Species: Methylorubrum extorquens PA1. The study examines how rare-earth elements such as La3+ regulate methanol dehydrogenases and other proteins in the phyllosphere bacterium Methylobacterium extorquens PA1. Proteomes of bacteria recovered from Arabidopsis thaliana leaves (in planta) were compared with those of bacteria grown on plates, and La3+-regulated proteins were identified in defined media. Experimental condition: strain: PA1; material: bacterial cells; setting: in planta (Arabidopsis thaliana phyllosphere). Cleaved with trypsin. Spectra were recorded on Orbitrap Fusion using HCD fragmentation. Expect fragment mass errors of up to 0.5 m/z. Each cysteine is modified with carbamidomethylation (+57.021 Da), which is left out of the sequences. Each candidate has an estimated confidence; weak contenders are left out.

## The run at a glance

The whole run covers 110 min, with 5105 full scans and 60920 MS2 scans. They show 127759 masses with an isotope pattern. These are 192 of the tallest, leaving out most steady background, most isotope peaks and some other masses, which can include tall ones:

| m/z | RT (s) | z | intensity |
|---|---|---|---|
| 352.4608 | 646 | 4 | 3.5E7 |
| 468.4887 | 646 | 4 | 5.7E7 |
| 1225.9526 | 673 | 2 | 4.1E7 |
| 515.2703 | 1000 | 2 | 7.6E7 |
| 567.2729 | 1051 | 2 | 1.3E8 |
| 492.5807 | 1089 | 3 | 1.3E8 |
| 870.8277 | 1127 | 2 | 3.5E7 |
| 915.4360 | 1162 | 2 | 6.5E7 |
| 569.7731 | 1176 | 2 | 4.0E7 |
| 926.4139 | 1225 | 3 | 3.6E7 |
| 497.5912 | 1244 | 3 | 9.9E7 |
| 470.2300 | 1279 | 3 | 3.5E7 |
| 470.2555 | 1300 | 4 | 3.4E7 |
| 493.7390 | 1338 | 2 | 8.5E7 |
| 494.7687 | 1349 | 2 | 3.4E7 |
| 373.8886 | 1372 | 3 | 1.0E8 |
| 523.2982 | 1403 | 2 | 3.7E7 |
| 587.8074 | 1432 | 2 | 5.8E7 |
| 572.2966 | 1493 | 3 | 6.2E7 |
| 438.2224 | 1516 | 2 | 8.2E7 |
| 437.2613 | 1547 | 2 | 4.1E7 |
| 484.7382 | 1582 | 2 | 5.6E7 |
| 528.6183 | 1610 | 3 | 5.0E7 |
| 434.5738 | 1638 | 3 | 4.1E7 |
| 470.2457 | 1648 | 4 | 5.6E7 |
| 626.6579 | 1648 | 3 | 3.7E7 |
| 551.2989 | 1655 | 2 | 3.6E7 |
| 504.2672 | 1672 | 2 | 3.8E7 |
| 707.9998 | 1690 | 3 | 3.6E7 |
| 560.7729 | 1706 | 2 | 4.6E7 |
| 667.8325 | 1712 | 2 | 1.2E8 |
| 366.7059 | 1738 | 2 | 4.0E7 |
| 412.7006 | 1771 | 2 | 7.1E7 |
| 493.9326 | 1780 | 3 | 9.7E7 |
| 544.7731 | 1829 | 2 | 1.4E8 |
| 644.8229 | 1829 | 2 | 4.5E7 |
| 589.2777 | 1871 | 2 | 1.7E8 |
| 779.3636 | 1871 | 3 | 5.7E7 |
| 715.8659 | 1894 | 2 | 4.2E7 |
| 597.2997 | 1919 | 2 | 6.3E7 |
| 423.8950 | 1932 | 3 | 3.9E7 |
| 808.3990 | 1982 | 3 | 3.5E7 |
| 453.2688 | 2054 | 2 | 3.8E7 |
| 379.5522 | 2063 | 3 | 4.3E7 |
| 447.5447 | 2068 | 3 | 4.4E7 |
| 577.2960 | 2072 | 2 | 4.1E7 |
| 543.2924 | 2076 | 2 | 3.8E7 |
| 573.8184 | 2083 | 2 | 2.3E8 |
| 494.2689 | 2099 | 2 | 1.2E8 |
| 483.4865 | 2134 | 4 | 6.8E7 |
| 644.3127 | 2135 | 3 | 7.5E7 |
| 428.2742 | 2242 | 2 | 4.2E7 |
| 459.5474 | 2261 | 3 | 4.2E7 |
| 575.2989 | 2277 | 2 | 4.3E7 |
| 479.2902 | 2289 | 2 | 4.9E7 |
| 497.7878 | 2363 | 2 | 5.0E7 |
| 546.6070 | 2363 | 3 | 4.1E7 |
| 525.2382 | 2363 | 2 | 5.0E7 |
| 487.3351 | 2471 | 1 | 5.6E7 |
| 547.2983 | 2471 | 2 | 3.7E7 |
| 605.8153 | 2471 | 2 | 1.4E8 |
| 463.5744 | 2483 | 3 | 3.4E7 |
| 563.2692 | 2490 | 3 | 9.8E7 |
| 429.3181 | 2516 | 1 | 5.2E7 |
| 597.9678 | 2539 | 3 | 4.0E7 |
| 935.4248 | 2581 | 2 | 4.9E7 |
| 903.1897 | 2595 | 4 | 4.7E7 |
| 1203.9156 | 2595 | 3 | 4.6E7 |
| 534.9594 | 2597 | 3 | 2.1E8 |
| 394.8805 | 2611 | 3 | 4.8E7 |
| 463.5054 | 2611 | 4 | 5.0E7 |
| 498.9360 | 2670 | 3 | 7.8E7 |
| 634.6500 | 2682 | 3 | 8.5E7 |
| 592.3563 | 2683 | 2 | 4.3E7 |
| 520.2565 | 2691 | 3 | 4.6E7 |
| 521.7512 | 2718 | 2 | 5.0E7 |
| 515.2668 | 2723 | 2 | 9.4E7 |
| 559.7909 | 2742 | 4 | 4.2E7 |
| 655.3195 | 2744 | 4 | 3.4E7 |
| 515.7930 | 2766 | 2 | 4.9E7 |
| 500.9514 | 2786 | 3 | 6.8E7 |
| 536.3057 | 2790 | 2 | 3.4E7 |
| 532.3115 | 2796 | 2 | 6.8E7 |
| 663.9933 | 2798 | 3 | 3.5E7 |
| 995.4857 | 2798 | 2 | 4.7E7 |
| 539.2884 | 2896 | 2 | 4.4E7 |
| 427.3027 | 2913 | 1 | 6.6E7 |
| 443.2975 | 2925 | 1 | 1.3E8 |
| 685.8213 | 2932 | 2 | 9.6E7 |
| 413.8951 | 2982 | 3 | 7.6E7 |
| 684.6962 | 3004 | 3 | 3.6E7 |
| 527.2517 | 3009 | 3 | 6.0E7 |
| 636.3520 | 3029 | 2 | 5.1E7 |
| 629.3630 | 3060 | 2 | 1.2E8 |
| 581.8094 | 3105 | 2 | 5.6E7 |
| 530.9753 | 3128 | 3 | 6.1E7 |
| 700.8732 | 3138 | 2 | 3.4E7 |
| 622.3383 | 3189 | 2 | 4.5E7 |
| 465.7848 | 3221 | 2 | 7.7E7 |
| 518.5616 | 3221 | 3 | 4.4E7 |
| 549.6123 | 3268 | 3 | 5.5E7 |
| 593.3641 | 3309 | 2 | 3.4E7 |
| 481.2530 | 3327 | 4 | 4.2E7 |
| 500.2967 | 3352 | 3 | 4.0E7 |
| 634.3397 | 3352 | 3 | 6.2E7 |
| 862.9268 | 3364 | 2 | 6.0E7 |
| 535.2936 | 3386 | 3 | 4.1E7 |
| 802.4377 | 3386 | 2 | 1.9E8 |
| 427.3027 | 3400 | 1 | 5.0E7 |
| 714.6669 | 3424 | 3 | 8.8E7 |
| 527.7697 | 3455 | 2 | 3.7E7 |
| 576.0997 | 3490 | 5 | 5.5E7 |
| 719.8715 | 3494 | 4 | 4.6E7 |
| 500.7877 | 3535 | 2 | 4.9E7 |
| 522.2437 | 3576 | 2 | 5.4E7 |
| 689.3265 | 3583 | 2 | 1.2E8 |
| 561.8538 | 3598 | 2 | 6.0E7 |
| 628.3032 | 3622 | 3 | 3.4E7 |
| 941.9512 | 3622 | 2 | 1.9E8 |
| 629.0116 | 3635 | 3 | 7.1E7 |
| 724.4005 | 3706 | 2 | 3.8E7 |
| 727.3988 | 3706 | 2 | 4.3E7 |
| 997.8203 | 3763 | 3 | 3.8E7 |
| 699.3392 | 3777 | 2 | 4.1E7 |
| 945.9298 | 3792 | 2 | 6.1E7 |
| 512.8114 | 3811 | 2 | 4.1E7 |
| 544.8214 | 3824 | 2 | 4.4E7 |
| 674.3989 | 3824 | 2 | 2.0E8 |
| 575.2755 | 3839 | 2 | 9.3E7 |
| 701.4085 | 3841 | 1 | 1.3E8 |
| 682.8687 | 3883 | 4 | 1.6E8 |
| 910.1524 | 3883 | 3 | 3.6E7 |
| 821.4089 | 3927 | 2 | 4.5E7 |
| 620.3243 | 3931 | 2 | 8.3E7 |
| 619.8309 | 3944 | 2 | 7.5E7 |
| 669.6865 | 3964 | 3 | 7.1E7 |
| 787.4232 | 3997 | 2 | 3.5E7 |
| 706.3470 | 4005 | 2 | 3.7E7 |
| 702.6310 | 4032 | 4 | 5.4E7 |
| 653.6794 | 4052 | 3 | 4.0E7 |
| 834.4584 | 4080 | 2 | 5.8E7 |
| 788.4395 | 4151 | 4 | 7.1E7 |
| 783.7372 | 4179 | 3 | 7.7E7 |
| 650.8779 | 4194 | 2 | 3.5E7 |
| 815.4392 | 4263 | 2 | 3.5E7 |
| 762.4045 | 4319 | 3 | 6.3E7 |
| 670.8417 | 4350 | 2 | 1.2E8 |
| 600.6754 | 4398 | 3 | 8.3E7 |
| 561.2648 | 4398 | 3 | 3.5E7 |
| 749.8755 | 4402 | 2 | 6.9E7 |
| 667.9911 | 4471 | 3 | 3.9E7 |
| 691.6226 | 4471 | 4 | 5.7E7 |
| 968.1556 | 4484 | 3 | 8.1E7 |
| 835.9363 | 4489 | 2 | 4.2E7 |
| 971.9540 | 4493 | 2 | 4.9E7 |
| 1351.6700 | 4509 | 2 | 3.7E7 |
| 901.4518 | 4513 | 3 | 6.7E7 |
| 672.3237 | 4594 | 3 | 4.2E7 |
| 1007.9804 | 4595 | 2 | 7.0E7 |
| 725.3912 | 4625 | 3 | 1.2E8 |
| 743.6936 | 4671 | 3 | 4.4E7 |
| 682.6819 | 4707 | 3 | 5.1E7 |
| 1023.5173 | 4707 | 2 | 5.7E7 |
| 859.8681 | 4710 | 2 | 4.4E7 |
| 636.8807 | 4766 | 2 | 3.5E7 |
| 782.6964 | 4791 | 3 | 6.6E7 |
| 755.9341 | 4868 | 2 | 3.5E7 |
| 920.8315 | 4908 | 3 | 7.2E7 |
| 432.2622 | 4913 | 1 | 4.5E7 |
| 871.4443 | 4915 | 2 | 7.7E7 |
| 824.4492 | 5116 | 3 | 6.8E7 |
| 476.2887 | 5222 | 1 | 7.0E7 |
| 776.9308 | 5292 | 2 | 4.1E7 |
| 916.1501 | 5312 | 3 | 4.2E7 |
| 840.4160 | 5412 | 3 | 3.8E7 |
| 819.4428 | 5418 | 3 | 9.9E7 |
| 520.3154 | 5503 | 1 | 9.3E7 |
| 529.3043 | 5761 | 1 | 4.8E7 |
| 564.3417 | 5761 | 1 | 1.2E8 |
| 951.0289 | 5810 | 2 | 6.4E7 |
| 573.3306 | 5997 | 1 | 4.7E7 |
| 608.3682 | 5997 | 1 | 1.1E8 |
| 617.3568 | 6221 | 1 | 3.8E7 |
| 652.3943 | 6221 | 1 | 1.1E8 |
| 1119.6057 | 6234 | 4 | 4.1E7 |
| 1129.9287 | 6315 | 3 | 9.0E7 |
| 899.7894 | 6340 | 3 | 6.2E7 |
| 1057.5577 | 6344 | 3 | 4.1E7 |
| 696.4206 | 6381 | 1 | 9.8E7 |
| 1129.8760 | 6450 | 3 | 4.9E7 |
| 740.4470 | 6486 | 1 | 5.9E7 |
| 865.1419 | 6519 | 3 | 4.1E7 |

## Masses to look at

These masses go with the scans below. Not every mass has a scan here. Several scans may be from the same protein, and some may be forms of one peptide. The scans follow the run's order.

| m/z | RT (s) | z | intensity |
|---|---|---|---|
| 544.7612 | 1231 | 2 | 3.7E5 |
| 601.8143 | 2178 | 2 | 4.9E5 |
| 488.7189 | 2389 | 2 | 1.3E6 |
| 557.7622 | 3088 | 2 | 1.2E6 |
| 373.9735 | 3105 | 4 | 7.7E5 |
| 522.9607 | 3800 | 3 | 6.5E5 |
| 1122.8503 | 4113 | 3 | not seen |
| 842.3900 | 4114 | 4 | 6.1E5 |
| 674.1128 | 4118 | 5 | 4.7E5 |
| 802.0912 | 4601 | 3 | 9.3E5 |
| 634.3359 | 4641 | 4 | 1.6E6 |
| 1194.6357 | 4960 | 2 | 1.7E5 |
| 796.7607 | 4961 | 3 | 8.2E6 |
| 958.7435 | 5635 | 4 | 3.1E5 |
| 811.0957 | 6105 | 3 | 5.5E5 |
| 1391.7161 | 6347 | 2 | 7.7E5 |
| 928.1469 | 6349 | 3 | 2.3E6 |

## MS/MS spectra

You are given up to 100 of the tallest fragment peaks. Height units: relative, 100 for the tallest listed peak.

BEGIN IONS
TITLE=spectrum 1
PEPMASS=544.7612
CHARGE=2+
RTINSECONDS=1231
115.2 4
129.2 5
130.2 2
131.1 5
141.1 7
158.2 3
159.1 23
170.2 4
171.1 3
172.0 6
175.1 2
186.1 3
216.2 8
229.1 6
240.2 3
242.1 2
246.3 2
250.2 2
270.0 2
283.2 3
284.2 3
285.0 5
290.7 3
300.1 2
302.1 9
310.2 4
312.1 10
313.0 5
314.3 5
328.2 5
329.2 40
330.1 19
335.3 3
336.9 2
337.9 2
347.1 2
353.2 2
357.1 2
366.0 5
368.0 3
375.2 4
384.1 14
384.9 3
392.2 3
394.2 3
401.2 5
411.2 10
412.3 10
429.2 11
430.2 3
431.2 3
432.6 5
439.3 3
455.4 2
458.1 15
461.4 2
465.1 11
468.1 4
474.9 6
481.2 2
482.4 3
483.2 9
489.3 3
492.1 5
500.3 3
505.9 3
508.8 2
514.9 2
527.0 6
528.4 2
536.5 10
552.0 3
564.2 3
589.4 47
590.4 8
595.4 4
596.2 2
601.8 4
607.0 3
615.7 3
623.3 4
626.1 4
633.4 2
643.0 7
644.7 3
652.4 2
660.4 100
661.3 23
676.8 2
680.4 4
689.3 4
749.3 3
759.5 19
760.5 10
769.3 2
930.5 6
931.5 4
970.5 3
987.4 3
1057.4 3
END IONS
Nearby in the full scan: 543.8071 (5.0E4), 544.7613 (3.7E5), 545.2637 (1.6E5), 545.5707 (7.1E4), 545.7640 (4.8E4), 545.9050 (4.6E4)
Top hit: TGGNVAMEPGR
ID confidence: almost certain, 99%
Peak annotations: 660.4 y6, 589.4 y5, 329.2 y3, 661.3 y6 isotope, 159.1 b2, 759.5 y7, 458.1 y4, 429.2 b5, 412.3 b5-NH3, 411.2 b5-H2O, 312.1 b4-H2O or y3-NH3, 302.1 a4, 483.2 b6-NH3, 590.4 y5 isotope, 216.2 b3, 141.1 b2-H2O, 930.5 y9, 131.1 a2, 931.5 y9 isotope, 482.4 b6-H2O, 500.3 b6, 430.2 b5 isotope, 970.5 y10-NH3, 987.4 y10, 175.1 y1

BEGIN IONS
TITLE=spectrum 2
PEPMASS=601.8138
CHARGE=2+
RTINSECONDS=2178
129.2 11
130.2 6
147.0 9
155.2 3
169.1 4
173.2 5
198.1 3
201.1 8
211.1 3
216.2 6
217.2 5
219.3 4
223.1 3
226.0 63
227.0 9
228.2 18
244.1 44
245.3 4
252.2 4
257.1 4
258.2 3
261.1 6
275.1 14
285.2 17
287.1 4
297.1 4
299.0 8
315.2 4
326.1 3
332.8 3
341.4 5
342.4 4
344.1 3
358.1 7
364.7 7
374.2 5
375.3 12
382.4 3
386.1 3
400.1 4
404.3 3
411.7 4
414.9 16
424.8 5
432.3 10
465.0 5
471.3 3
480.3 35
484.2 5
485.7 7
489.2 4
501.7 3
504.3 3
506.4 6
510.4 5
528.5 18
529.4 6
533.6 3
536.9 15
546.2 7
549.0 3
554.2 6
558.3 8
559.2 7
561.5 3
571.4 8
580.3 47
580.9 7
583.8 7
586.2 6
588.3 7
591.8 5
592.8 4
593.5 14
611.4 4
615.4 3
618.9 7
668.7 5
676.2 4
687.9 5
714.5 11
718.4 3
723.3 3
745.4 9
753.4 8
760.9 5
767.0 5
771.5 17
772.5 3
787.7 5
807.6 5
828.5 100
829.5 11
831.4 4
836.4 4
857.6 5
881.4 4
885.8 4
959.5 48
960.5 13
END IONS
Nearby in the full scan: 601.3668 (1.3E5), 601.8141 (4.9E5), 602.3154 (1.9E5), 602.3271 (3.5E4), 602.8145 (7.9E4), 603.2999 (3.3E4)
Top hit: [Carbamyl]-SLMGGGEGPVKK
ID confidence: highly likely, 85%
Peak annotations: 828.5 y9, 226.0 b2-H2O, 959.5 y10, 244.1 b2, 480.3 y10++, 528.5 y5, 771.5 y8, 414.9 y9++, 536.9 y11++, 275.1 y2, 960.5 y10 isotope, 375.3 b3, 129.2 y1-H2O, 714.5 y7, 432.3 b4, 147.0 y1, 546.2 b6, 529.4 y5 isotope, 216.2 a2, 374.2 y3, 510.4 y5-H2O, 489.2 b5, 772.5 y8 isotope, 404.3 a4

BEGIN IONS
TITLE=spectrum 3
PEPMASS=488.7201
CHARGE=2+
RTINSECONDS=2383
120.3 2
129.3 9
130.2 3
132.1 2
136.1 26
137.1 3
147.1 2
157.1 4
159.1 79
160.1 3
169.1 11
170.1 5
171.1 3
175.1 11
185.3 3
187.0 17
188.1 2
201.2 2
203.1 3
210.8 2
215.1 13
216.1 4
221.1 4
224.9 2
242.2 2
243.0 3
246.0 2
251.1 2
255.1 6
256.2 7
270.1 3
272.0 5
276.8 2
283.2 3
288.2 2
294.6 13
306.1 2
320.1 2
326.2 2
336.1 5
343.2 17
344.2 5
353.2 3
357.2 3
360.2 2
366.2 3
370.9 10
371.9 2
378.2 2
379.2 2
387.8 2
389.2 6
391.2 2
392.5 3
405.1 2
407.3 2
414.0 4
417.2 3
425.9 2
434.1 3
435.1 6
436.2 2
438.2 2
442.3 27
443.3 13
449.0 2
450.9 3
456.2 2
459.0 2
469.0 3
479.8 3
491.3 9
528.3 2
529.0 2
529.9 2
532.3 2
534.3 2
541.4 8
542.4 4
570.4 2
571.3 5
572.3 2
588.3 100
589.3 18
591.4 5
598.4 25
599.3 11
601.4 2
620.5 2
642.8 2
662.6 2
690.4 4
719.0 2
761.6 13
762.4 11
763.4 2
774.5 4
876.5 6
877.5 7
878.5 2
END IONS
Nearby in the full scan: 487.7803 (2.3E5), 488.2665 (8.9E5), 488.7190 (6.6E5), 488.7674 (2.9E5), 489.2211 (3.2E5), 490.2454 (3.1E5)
Top hit: DSWPGQMR
ID confidence: highly likely, 90%
Peak annotations: 588.3 y5, 159.1 W immonium, 589.3 y5 isotope, 294.6 y5++, 175.1 y1 or a2, 491.3 y4, 389.2 b3, 571.3 y5-NH3, 157.1 y1-H2O, 417.2 y3-NH3, 203.1 b2, 434.1 y3, 288.2 y2-H2O, 572.3 y5-NH3 isotope

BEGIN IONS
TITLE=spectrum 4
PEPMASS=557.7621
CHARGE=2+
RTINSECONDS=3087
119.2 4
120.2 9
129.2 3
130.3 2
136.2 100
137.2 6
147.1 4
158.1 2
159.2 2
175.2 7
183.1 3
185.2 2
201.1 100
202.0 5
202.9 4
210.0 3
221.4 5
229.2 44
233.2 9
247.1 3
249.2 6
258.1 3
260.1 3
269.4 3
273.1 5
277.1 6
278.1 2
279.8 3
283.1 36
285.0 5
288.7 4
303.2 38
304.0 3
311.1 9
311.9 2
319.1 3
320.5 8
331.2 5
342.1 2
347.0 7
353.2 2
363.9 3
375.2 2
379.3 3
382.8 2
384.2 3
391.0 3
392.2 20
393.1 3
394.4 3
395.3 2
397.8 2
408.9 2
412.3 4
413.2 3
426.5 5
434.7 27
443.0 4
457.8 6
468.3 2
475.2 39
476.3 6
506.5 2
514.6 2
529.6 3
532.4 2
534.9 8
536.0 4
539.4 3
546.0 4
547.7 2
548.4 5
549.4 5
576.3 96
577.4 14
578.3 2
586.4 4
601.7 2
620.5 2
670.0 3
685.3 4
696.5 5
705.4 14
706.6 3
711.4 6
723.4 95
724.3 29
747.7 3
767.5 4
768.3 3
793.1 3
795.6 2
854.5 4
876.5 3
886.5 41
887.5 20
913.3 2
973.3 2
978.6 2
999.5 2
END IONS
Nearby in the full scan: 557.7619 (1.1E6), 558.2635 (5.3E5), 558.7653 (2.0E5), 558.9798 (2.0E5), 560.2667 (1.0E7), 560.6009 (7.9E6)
Top hit: DLYFTGDGAR
ID confidence: almost certain, 99%
Peak annotations: 136.2 Y immonium, 201.1 a2, 576.3 y6, 723.4 y7, 229.2 b2, 886.5 y8, 475.2 y5, 303.2 y3, 724.3 y7 isotope, 434.7 y8-H2O++, 887.5 y8 isotope, 392.2 b3, 705.4 y7-H2O, 577.4 y6 isotope, 120.2 F immonium, 175.2 y1, 476.3 y5 isotope, 393.1 b3 isotope, 999.5 y9, 158.1 y1-NH3

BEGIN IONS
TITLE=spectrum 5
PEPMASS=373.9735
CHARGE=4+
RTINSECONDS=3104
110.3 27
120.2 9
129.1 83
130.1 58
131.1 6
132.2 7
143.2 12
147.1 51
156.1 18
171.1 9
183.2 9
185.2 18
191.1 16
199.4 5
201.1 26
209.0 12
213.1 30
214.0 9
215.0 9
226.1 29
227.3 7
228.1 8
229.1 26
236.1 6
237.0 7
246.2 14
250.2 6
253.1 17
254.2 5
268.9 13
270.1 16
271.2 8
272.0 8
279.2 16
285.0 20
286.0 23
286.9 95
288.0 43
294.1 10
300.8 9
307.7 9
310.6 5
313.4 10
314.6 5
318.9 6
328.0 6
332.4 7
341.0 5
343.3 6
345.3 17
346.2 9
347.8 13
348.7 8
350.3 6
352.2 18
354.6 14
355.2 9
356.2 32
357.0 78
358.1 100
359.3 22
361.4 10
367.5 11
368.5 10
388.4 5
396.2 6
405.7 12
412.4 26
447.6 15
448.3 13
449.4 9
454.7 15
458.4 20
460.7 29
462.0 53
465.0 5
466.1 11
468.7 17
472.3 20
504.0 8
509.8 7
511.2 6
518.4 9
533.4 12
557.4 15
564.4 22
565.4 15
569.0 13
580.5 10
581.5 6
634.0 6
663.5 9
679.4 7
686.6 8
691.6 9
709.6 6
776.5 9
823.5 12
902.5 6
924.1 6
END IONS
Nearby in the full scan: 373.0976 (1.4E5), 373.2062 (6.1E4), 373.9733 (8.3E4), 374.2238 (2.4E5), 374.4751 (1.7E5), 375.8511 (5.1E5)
Top hit: LDKDLVDHVIVVK
ID confidence: almost certain, 99%
Peak annotations: 129.1 y1-H2O, 147.1 y1, 229.1 b2, 201.1 a2, 472.3 b4, 458.4 y4, 468.7 b8++, 345.3 y3, 279.2 y5++, 557.4 y5, 246.2 y2, 347.8 y6++, 569.0 y10++, 518.4 b9++, 228.1 y2-H2O, 511.2 y9++

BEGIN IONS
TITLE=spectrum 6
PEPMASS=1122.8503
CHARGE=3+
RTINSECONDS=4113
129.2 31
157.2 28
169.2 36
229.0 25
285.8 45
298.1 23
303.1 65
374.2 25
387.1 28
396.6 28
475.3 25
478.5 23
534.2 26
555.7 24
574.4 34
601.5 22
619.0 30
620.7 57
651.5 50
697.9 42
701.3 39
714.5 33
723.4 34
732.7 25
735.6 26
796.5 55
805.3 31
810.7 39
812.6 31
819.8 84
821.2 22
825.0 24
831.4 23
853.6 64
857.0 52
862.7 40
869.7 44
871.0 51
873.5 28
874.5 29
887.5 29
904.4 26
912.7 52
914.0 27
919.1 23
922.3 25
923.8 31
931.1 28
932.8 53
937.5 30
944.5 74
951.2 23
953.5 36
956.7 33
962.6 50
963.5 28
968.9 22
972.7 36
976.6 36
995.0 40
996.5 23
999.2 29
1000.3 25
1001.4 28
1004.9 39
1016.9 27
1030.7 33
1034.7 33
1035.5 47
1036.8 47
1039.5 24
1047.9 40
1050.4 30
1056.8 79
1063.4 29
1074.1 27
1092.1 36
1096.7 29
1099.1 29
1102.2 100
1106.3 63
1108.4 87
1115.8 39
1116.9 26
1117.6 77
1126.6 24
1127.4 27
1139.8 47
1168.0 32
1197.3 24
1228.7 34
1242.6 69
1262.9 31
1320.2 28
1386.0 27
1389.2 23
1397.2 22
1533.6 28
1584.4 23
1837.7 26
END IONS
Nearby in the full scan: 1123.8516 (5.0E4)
Compared with scan 4, this peptide measures about 2252.02 Da heavier. Recurring here: scan 4's y3, y5 and y7.
Top hit: TVYGDHERFEQTYFSTYKDLYFTGDGAR
ID confidence: highly likely, 90%
Peak annotations: 944.5 y23+++, 1242.6 y11, 303.1 y3, 871.0 y15++, 723.4 y7, 1063.4 b17++, 887.5 b14++, 931.1 b15++, 157.2 y1-H2O, 1127.4 b18++, 475.3 y5, 732.7 b12++

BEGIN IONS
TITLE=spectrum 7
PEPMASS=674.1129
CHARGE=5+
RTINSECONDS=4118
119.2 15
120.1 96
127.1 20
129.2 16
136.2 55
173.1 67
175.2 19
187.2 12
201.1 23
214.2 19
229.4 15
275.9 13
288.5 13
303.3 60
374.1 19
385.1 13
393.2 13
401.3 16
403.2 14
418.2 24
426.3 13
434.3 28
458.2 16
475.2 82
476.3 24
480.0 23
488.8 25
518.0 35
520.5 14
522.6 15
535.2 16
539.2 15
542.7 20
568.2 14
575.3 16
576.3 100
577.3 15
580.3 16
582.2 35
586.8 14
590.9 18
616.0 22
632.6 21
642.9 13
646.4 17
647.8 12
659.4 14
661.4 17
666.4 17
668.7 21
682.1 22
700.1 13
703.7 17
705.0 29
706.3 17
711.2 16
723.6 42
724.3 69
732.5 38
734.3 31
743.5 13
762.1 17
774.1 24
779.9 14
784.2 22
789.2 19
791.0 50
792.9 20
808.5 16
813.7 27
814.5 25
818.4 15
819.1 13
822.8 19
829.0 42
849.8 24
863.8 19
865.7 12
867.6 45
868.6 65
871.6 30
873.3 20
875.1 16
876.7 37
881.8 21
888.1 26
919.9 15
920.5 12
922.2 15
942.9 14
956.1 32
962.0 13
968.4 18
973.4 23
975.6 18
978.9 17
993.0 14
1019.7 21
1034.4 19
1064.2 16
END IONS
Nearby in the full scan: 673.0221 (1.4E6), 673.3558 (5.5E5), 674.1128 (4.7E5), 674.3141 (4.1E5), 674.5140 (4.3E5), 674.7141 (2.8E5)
The same neutral mass as scan 6, at another charge and at about the same time. Shared peaks include that scan's b12++, y3, y5 and y7.
Top hit: TVYGDHERFEQTYFSTYKDLYFTGDGAR
ID confidence: almost certain, 99%
Peak annotations: 576.3 y6, 120.1 F immonium, 475.2 y5, 173.1 a2, 303.3 y3, 136.2 Y immonium, 723.6 y7, 732.5 b12++, 418.2 y4, 476.3 y5 isotope, 201.1 b2, 480.0 b8++, 682.1 b11++, 175.2 y1, 577.3 y6 isotope, 403.2 b4-H2O

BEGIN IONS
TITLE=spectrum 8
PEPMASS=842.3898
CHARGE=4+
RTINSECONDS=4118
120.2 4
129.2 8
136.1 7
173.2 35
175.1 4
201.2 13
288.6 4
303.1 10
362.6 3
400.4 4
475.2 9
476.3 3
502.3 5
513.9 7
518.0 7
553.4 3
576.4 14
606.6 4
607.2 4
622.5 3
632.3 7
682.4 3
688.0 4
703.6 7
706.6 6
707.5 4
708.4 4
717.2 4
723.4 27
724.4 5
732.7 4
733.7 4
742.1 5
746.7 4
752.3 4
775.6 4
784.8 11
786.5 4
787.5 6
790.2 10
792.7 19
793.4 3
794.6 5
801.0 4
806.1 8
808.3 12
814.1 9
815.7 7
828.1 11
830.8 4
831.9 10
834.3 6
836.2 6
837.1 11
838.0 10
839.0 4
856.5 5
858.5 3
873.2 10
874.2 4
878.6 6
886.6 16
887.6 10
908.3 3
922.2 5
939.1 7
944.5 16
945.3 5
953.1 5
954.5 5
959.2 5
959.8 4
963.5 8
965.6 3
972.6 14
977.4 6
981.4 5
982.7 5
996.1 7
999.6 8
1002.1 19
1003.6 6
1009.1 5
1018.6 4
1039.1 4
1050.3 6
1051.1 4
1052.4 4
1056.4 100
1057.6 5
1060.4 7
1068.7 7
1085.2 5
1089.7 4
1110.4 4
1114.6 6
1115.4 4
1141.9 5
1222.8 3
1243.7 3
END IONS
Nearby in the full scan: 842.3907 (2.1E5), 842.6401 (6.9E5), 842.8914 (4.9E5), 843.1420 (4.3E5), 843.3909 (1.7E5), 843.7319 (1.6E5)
Same neutral mass as scan 6, at another charge and at about the same time. Shared peaks include scan 6's y3, y5 and y7.
Top hit: TVYGDHERFEQTYFSTYKDLYFTGDGAR
ID confidence: almost certain, 99%
Peak annotations: 1056.4 y26+++, 173.2 a2, 723.4 y7, 1002.1 y25+++, 886.6 y8, 576.4 y6, 972.6 b16-H2O++, 201.2 b2, 828.1 b20+++, 790.2 b19+++, 303.1 y3, 814.1 b13++, 475.2 y5, 999.6 y9, 136.1 Y immonium, 1114.6 y10, 724.4 y7 isotope, 120.2 F immonium, 175.1 y1, 476.3 y5 isotope

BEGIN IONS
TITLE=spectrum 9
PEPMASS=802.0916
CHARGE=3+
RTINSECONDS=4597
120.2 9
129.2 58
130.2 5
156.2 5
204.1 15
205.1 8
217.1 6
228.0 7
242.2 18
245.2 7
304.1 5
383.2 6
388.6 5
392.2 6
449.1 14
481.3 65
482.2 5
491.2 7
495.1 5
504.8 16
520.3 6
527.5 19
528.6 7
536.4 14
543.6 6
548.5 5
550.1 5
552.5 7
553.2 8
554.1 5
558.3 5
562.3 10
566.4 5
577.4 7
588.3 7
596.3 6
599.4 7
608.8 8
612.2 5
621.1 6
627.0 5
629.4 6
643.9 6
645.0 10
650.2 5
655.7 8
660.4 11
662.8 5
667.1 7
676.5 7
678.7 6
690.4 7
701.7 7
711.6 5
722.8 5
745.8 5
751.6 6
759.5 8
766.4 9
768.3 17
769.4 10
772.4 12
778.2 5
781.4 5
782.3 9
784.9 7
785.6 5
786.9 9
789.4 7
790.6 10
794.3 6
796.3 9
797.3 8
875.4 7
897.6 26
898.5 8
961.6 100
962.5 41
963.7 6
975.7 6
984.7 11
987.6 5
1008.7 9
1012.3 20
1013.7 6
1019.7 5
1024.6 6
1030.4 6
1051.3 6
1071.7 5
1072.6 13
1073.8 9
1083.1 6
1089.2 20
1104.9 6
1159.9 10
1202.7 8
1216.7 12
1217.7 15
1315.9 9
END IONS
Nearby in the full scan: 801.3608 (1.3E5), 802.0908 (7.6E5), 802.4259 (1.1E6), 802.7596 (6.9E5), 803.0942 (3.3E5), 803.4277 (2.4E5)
Top hit: LKPGSATLPFFGVQPVM[Oxidation]VDAEGK
ID confidence: almost certain, 99%
Peak annotations: 961.6 y9 or y18++, 481.3 y9++, 129.2 y1-H2O, 1089.2 y10, 1012.3 b10, 242.2 b2, 768.3 b8, 204.1 y2, 536.4 b6-H2O, 1216.7 b12, 1159.9 b11, 769.4 b8 isotope, 120.2 F immonium, 796.3 precursor-H2O+++, 1315.9 b13, 608.8 b12++, 875.4 y16++

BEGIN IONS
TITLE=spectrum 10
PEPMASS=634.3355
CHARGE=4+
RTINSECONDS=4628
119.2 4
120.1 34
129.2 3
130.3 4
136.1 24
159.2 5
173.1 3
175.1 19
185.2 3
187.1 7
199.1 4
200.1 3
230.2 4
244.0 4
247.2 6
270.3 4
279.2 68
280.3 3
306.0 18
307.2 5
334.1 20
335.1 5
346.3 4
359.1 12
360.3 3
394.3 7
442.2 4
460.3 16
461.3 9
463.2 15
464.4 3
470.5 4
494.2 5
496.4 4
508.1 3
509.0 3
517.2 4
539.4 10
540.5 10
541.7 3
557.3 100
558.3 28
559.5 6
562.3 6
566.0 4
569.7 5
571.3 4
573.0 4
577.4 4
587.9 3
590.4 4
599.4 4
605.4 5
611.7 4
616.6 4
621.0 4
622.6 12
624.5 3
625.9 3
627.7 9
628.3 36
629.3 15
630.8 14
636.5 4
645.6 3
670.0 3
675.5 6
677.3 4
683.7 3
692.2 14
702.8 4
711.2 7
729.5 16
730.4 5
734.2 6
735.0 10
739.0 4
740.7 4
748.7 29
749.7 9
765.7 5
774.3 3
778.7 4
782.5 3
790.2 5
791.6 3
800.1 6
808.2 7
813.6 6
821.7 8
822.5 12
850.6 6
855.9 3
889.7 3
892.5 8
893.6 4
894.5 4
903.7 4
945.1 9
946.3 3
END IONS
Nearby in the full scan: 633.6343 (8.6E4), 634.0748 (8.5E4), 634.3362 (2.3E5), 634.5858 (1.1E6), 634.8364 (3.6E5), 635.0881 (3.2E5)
Top hit: FWEVIDKHNVNIFYTAPTAIR
ID confidence: almost certain, 99%
Peak annotations: 557.3 y5, 279.2 y5++, 628.3 y6, 120.1 F immonium, 748.7 b12++, 558.3 y5 isotope, 136.1 Y immonium, 334.1 b2, 175.1 y1, 460.3 y4, 729.5 y7, 629.3 y6 isotope, 463.2 b3, 692.2 b11++, 359.1 y3, 945.1 b15-H2O++, 821.7 b13++, 892.5 y8, 562.3 b4, 730.4 y7 isotope, 893.6 y8 isotope, 464.4 b3 isotope, 360.3 y3 isotope

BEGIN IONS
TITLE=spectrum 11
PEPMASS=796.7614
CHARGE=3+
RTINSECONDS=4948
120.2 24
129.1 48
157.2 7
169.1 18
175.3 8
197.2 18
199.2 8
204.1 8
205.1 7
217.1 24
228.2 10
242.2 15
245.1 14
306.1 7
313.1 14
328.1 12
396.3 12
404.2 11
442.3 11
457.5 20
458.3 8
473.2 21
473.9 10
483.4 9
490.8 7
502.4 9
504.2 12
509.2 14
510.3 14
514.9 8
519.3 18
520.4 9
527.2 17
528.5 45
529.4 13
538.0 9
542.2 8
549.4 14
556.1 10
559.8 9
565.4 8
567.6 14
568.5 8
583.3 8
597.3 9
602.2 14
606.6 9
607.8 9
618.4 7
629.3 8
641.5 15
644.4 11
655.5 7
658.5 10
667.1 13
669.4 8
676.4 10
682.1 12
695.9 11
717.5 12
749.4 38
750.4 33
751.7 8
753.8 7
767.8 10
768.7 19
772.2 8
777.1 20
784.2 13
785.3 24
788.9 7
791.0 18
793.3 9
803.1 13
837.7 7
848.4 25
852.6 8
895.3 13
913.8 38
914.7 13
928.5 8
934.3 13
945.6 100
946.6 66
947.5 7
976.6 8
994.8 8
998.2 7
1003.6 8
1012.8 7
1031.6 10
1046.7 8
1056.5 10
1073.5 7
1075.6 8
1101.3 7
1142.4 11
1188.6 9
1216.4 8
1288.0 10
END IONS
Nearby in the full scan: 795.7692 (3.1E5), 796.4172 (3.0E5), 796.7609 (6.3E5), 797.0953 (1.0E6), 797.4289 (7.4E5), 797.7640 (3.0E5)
Relative to scan 9, the neutral mass is about 15.99 Da lighter. The peaks in common include that scan's b2, b10 and y2. Moved by the same mass: scan 9's y10 to 1073.5.
Top hit: LKPGSATLPFFGVQPVMVDAEGK
ID confidence: almost certain, 99%
Peak annotations: 945.6 y9, 946.6 y9 isotope, 129.1 y1-H2O, 749.4 y7, 848.4 y8, 120.2 F immonium, 519.3 y5, 791.0 precursor-H2O+++, 242.2 b2, 396.3 b4, 404.2 y4, 658.5 b13++, 483.4 b5, 928.5 y9-NH3, 204.1 y2, 655.5 b7, 1012.8 b10, 837.7 a9, 618.4 y6, 1073.5 y10

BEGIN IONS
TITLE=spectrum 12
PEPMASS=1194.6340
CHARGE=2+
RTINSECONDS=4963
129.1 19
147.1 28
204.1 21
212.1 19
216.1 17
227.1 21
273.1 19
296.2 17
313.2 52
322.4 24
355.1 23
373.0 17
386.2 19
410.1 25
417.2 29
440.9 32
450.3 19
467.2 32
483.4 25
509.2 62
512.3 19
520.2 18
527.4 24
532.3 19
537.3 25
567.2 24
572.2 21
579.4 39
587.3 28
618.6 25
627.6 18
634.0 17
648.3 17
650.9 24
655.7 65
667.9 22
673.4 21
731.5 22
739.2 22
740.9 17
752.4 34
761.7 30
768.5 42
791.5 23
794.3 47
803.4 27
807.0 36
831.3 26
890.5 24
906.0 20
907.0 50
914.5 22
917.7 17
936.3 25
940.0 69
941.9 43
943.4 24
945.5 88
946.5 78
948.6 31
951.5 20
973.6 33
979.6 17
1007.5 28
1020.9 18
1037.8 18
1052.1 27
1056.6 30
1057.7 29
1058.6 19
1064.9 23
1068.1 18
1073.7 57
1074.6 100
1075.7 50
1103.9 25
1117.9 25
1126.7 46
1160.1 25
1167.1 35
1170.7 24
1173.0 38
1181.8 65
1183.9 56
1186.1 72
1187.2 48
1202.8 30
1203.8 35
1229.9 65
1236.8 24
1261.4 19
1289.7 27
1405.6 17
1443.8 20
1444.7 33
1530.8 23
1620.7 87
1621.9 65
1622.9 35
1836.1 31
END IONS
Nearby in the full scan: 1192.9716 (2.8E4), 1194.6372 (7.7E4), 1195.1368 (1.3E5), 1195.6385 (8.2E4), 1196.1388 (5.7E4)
Same neutral mass as scan 11, at another charge and at about the same time. Recurring here: scan 11's b5, b7, y2, y6, y9 and y10.
Top hit: LKPGSATLPFFGVQPVMVDAEGK
ID confidence: almost certain, 99%
Peak annotations: 945.5 y9, 1620.7 y15, 1229.9 y12, 1621.9 y15 isotope, 655.7 b7, 1073.7 y10, 768.5 b8, 1173.0 y11, 147.1 y1, 587.3 y11++, 618.6 y6, 483.4 b5, 537.3 b6-NH3, 322.4 b3-NH3, 731.5 y7-H2O, 204.1 y2, 1443.8 b14, 627.6 a7

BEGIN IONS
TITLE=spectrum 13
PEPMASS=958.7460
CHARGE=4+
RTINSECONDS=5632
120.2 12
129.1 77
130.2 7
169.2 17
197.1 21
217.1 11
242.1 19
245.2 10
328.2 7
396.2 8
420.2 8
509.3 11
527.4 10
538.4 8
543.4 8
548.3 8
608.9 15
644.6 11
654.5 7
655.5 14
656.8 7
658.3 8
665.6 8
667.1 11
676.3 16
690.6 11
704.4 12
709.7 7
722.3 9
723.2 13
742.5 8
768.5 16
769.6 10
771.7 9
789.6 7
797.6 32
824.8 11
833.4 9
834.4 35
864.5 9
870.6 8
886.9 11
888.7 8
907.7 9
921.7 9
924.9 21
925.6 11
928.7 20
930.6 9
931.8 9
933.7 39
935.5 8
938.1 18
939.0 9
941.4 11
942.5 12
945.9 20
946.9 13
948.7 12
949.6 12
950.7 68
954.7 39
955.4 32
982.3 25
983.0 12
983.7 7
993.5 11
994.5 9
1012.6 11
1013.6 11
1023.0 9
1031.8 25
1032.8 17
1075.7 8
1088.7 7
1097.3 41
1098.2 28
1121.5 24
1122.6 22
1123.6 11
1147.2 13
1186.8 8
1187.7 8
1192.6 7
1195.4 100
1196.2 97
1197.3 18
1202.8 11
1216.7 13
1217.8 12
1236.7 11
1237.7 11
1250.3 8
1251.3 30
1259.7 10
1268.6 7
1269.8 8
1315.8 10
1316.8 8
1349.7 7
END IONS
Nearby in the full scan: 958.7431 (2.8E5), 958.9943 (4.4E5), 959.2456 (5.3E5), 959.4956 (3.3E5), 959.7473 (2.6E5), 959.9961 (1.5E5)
Against scan 11, this peptide measures about 1443.69 Da heavier. The peaks in common include that scan's b4, b10 and b13++.
Top hit: LKPGSATLPFFGVQPVMVDAEGKILDGACEGNLCIK
ID confidence: almost certain, 99%
Peak annotations: 1195.4 y22++, 129.1 y1-H2O, 1097.3 y20++, 1031.8 y19++, 982.3 y18++, 1121.5 y10, 768.5 b8, 608.9 b12++, 1216.7 b12, 120.2 F immonium, 704.4 y6, 1217.8 b12 isotope, 993.5 y8, 1236.7 y11, 1012.6 b10, 1237.7 y11 isotope, 1315.8 b13, 769.6 b8 isotope, 833.4 y7, 420.2 y3, 658.3 b13++, 935.5 b18++, 396.2 b4, 1316.8 b13 isotope, 1250.3 y23-H2O++, 328.2 b7++, 1349.7 y12

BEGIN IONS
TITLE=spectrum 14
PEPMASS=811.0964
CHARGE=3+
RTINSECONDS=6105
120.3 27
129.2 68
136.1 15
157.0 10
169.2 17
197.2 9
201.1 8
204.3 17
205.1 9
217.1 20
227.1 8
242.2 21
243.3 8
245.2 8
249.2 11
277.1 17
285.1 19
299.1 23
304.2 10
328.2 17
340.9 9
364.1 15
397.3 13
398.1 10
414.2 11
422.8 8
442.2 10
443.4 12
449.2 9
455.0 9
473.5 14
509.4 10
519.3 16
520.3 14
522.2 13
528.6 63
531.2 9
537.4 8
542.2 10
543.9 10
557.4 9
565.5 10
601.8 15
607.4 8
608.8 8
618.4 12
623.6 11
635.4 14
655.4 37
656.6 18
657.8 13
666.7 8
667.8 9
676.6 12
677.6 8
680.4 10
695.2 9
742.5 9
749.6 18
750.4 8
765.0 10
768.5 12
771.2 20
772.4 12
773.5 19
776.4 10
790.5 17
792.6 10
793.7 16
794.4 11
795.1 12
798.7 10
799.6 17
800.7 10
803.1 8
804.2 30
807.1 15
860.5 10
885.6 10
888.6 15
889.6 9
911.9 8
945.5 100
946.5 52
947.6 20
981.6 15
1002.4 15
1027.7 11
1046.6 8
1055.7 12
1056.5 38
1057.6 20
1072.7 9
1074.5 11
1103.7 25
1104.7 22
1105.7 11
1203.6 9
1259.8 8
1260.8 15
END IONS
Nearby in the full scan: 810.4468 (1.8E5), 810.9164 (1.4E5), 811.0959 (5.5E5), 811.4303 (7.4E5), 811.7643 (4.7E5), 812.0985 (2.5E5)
Top hit: not identified

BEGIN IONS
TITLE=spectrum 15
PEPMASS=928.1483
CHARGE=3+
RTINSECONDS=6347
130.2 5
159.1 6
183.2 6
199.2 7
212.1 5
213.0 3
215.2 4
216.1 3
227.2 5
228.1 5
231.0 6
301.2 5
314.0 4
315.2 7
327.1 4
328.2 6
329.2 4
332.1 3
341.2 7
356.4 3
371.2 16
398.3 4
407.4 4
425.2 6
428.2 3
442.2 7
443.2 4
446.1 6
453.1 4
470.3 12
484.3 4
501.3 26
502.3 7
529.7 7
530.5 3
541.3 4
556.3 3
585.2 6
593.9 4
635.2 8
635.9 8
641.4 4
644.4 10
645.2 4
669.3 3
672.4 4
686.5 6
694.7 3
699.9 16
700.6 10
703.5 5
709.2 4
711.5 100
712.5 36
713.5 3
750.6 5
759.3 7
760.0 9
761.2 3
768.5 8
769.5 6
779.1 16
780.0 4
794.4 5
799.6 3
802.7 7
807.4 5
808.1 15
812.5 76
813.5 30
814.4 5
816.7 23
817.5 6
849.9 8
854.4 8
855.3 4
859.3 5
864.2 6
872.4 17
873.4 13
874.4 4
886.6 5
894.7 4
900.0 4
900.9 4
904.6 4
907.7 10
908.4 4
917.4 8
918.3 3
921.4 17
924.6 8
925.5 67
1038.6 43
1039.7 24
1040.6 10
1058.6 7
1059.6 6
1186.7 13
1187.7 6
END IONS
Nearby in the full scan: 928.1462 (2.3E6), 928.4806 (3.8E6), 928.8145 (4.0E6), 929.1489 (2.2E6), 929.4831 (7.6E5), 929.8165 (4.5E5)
Top hit: CPIVDTWWQTETGGILITPLPGATR
ID confidence: almost certain, 99%
Peak annotations: 711.5 y7, 812.5 y8, 925.5 y9, 1038.6 y10, 712.5 y7 isotope, 813.5 y8 isotope, 501.3 y5, 1039.7 y10 isotope, 816.7 b14++, 872.4 b7, 371.2 b3, 779.1 b13-H2O++, 1186.7 b9, 470.3 b4, 644.4 b10++, 1058.6 b8, 502.3 y5 isotope, 759.3 b12++, 1187.7 b9 isotope, 686.5 b6, 585.2 b5, 159.1 W immonium, 484.3 y5-NH3

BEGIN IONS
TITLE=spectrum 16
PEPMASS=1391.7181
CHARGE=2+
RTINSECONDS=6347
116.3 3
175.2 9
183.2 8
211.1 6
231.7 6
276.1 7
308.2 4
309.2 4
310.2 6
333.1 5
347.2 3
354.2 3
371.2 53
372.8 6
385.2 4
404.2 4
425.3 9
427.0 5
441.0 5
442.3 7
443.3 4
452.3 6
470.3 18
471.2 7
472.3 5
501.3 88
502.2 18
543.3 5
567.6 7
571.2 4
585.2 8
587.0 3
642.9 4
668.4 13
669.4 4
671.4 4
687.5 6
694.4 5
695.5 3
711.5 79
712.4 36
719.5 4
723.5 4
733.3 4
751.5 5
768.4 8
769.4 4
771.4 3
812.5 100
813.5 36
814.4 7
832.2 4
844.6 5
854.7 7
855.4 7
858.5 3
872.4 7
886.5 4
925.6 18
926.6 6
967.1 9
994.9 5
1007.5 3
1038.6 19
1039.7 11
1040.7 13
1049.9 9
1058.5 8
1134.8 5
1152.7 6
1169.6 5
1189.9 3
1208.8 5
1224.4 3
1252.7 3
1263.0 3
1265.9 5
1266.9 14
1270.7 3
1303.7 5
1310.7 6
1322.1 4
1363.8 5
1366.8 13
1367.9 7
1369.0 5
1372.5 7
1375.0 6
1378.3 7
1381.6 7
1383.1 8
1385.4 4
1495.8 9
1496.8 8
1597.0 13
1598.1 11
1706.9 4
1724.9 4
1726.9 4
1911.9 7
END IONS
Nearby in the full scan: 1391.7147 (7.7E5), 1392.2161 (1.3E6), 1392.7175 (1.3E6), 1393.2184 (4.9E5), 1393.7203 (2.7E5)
The same neutral mass as scan 15, in a different charge state and at about the same time. Recurring here: scan 15's b5, b7, b8, y5, y7, y8, y9 and y10.
Top hit: CPIVDTWWQTETGGILITPLPGATR
ID confidence: almost certain, 99%
Peak annotations: 812.5 y8, 501.3 y5, 711.5 y7, 371.2 b3, 813.5 y8 isotope, 712.4 y7 isotope, 1038.6 y10, 925.6 y9, 502.2 y5 isotope, 470.3 b4, 1366.8 y14, 1597.0 y16, 668.4 b6-H2O, 1039.7 y10 isotope, 1598.1 y16 isotope, 1495.8 y15, 175.2 y1, 1058.5 b8, 1496.8 y15 isotope, 585.2 b5, 276.1 y2, 471.2 b4 isotope, 872.4 b7, 1367.9 y14 isotope, 442.3 a4, 452.3 b4-H2O, 926.6 y9 isotope, 1265.9 y13, 694.4 y7-NH3, 1169.6 b9-NH3, 1208.8 y12, 404.2 y4, 1726.9 b15-H2O, 1706.9 y17-H2O, 1724.9 y17, 1270.7 b10-NH3, 347.2 y3

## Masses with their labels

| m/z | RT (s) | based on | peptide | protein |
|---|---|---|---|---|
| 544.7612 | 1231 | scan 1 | TGGNVAMEPGR | acsA |
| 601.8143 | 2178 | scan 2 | [Carbamyl]-SLMGGGEGPVKK | acsA |
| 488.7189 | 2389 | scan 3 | DSWPGQMR | acsA |
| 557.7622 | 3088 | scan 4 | DLYFTGDGAR | acsA |
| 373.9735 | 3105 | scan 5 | LDKDLVDHVIVVK | acsA |
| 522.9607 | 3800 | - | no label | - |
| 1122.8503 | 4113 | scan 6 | TVYGDHERFEQTYFSTYKDLYFTGDGAR | acsA |
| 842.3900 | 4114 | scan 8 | TVYGDHERFEQTYFSTYKDLYFTGDGAR | acsA |
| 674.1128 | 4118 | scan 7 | TVYGDHERFEQTYFSTYKDLYFTGDGAR | acsA |
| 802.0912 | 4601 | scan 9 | LKPGSATLPFFGVQPVM[Oxidation]VDAEGK | acsA |
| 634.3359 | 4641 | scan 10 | FWEVIDKHNVNIFYTAPTAIR | acsA |
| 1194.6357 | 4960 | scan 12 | LKPGSATLPFFGVQPVMVDAEGK | acsA |
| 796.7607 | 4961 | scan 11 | LKPGSATLPFFGVQPVMVDAEGK | acsA |
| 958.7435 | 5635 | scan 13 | LKPGSATLPFFGVQPVMVDAEGKILDGACEGNLCIK | acsA |
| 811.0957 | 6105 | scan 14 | no label | - |
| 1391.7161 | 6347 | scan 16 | CPIVDTWWQTETGGILITPLPGATR | acsA |
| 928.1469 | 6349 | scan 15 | CPIVDTWWQTETGGILITPLPGATR | acsA |

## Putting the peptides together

- Scans 1, 2, 3, 4, 5, 6, 7, 8, 9, 10, 11, 12, 13, 15 and 16: 10 peptides of Acetyl-coenzyme A synthetase (acsA, A9W5V0, Methylorubrum extorquens). These scans cover residues 208-220, 222-232, 341-373 and 406-502 of its 649 residues.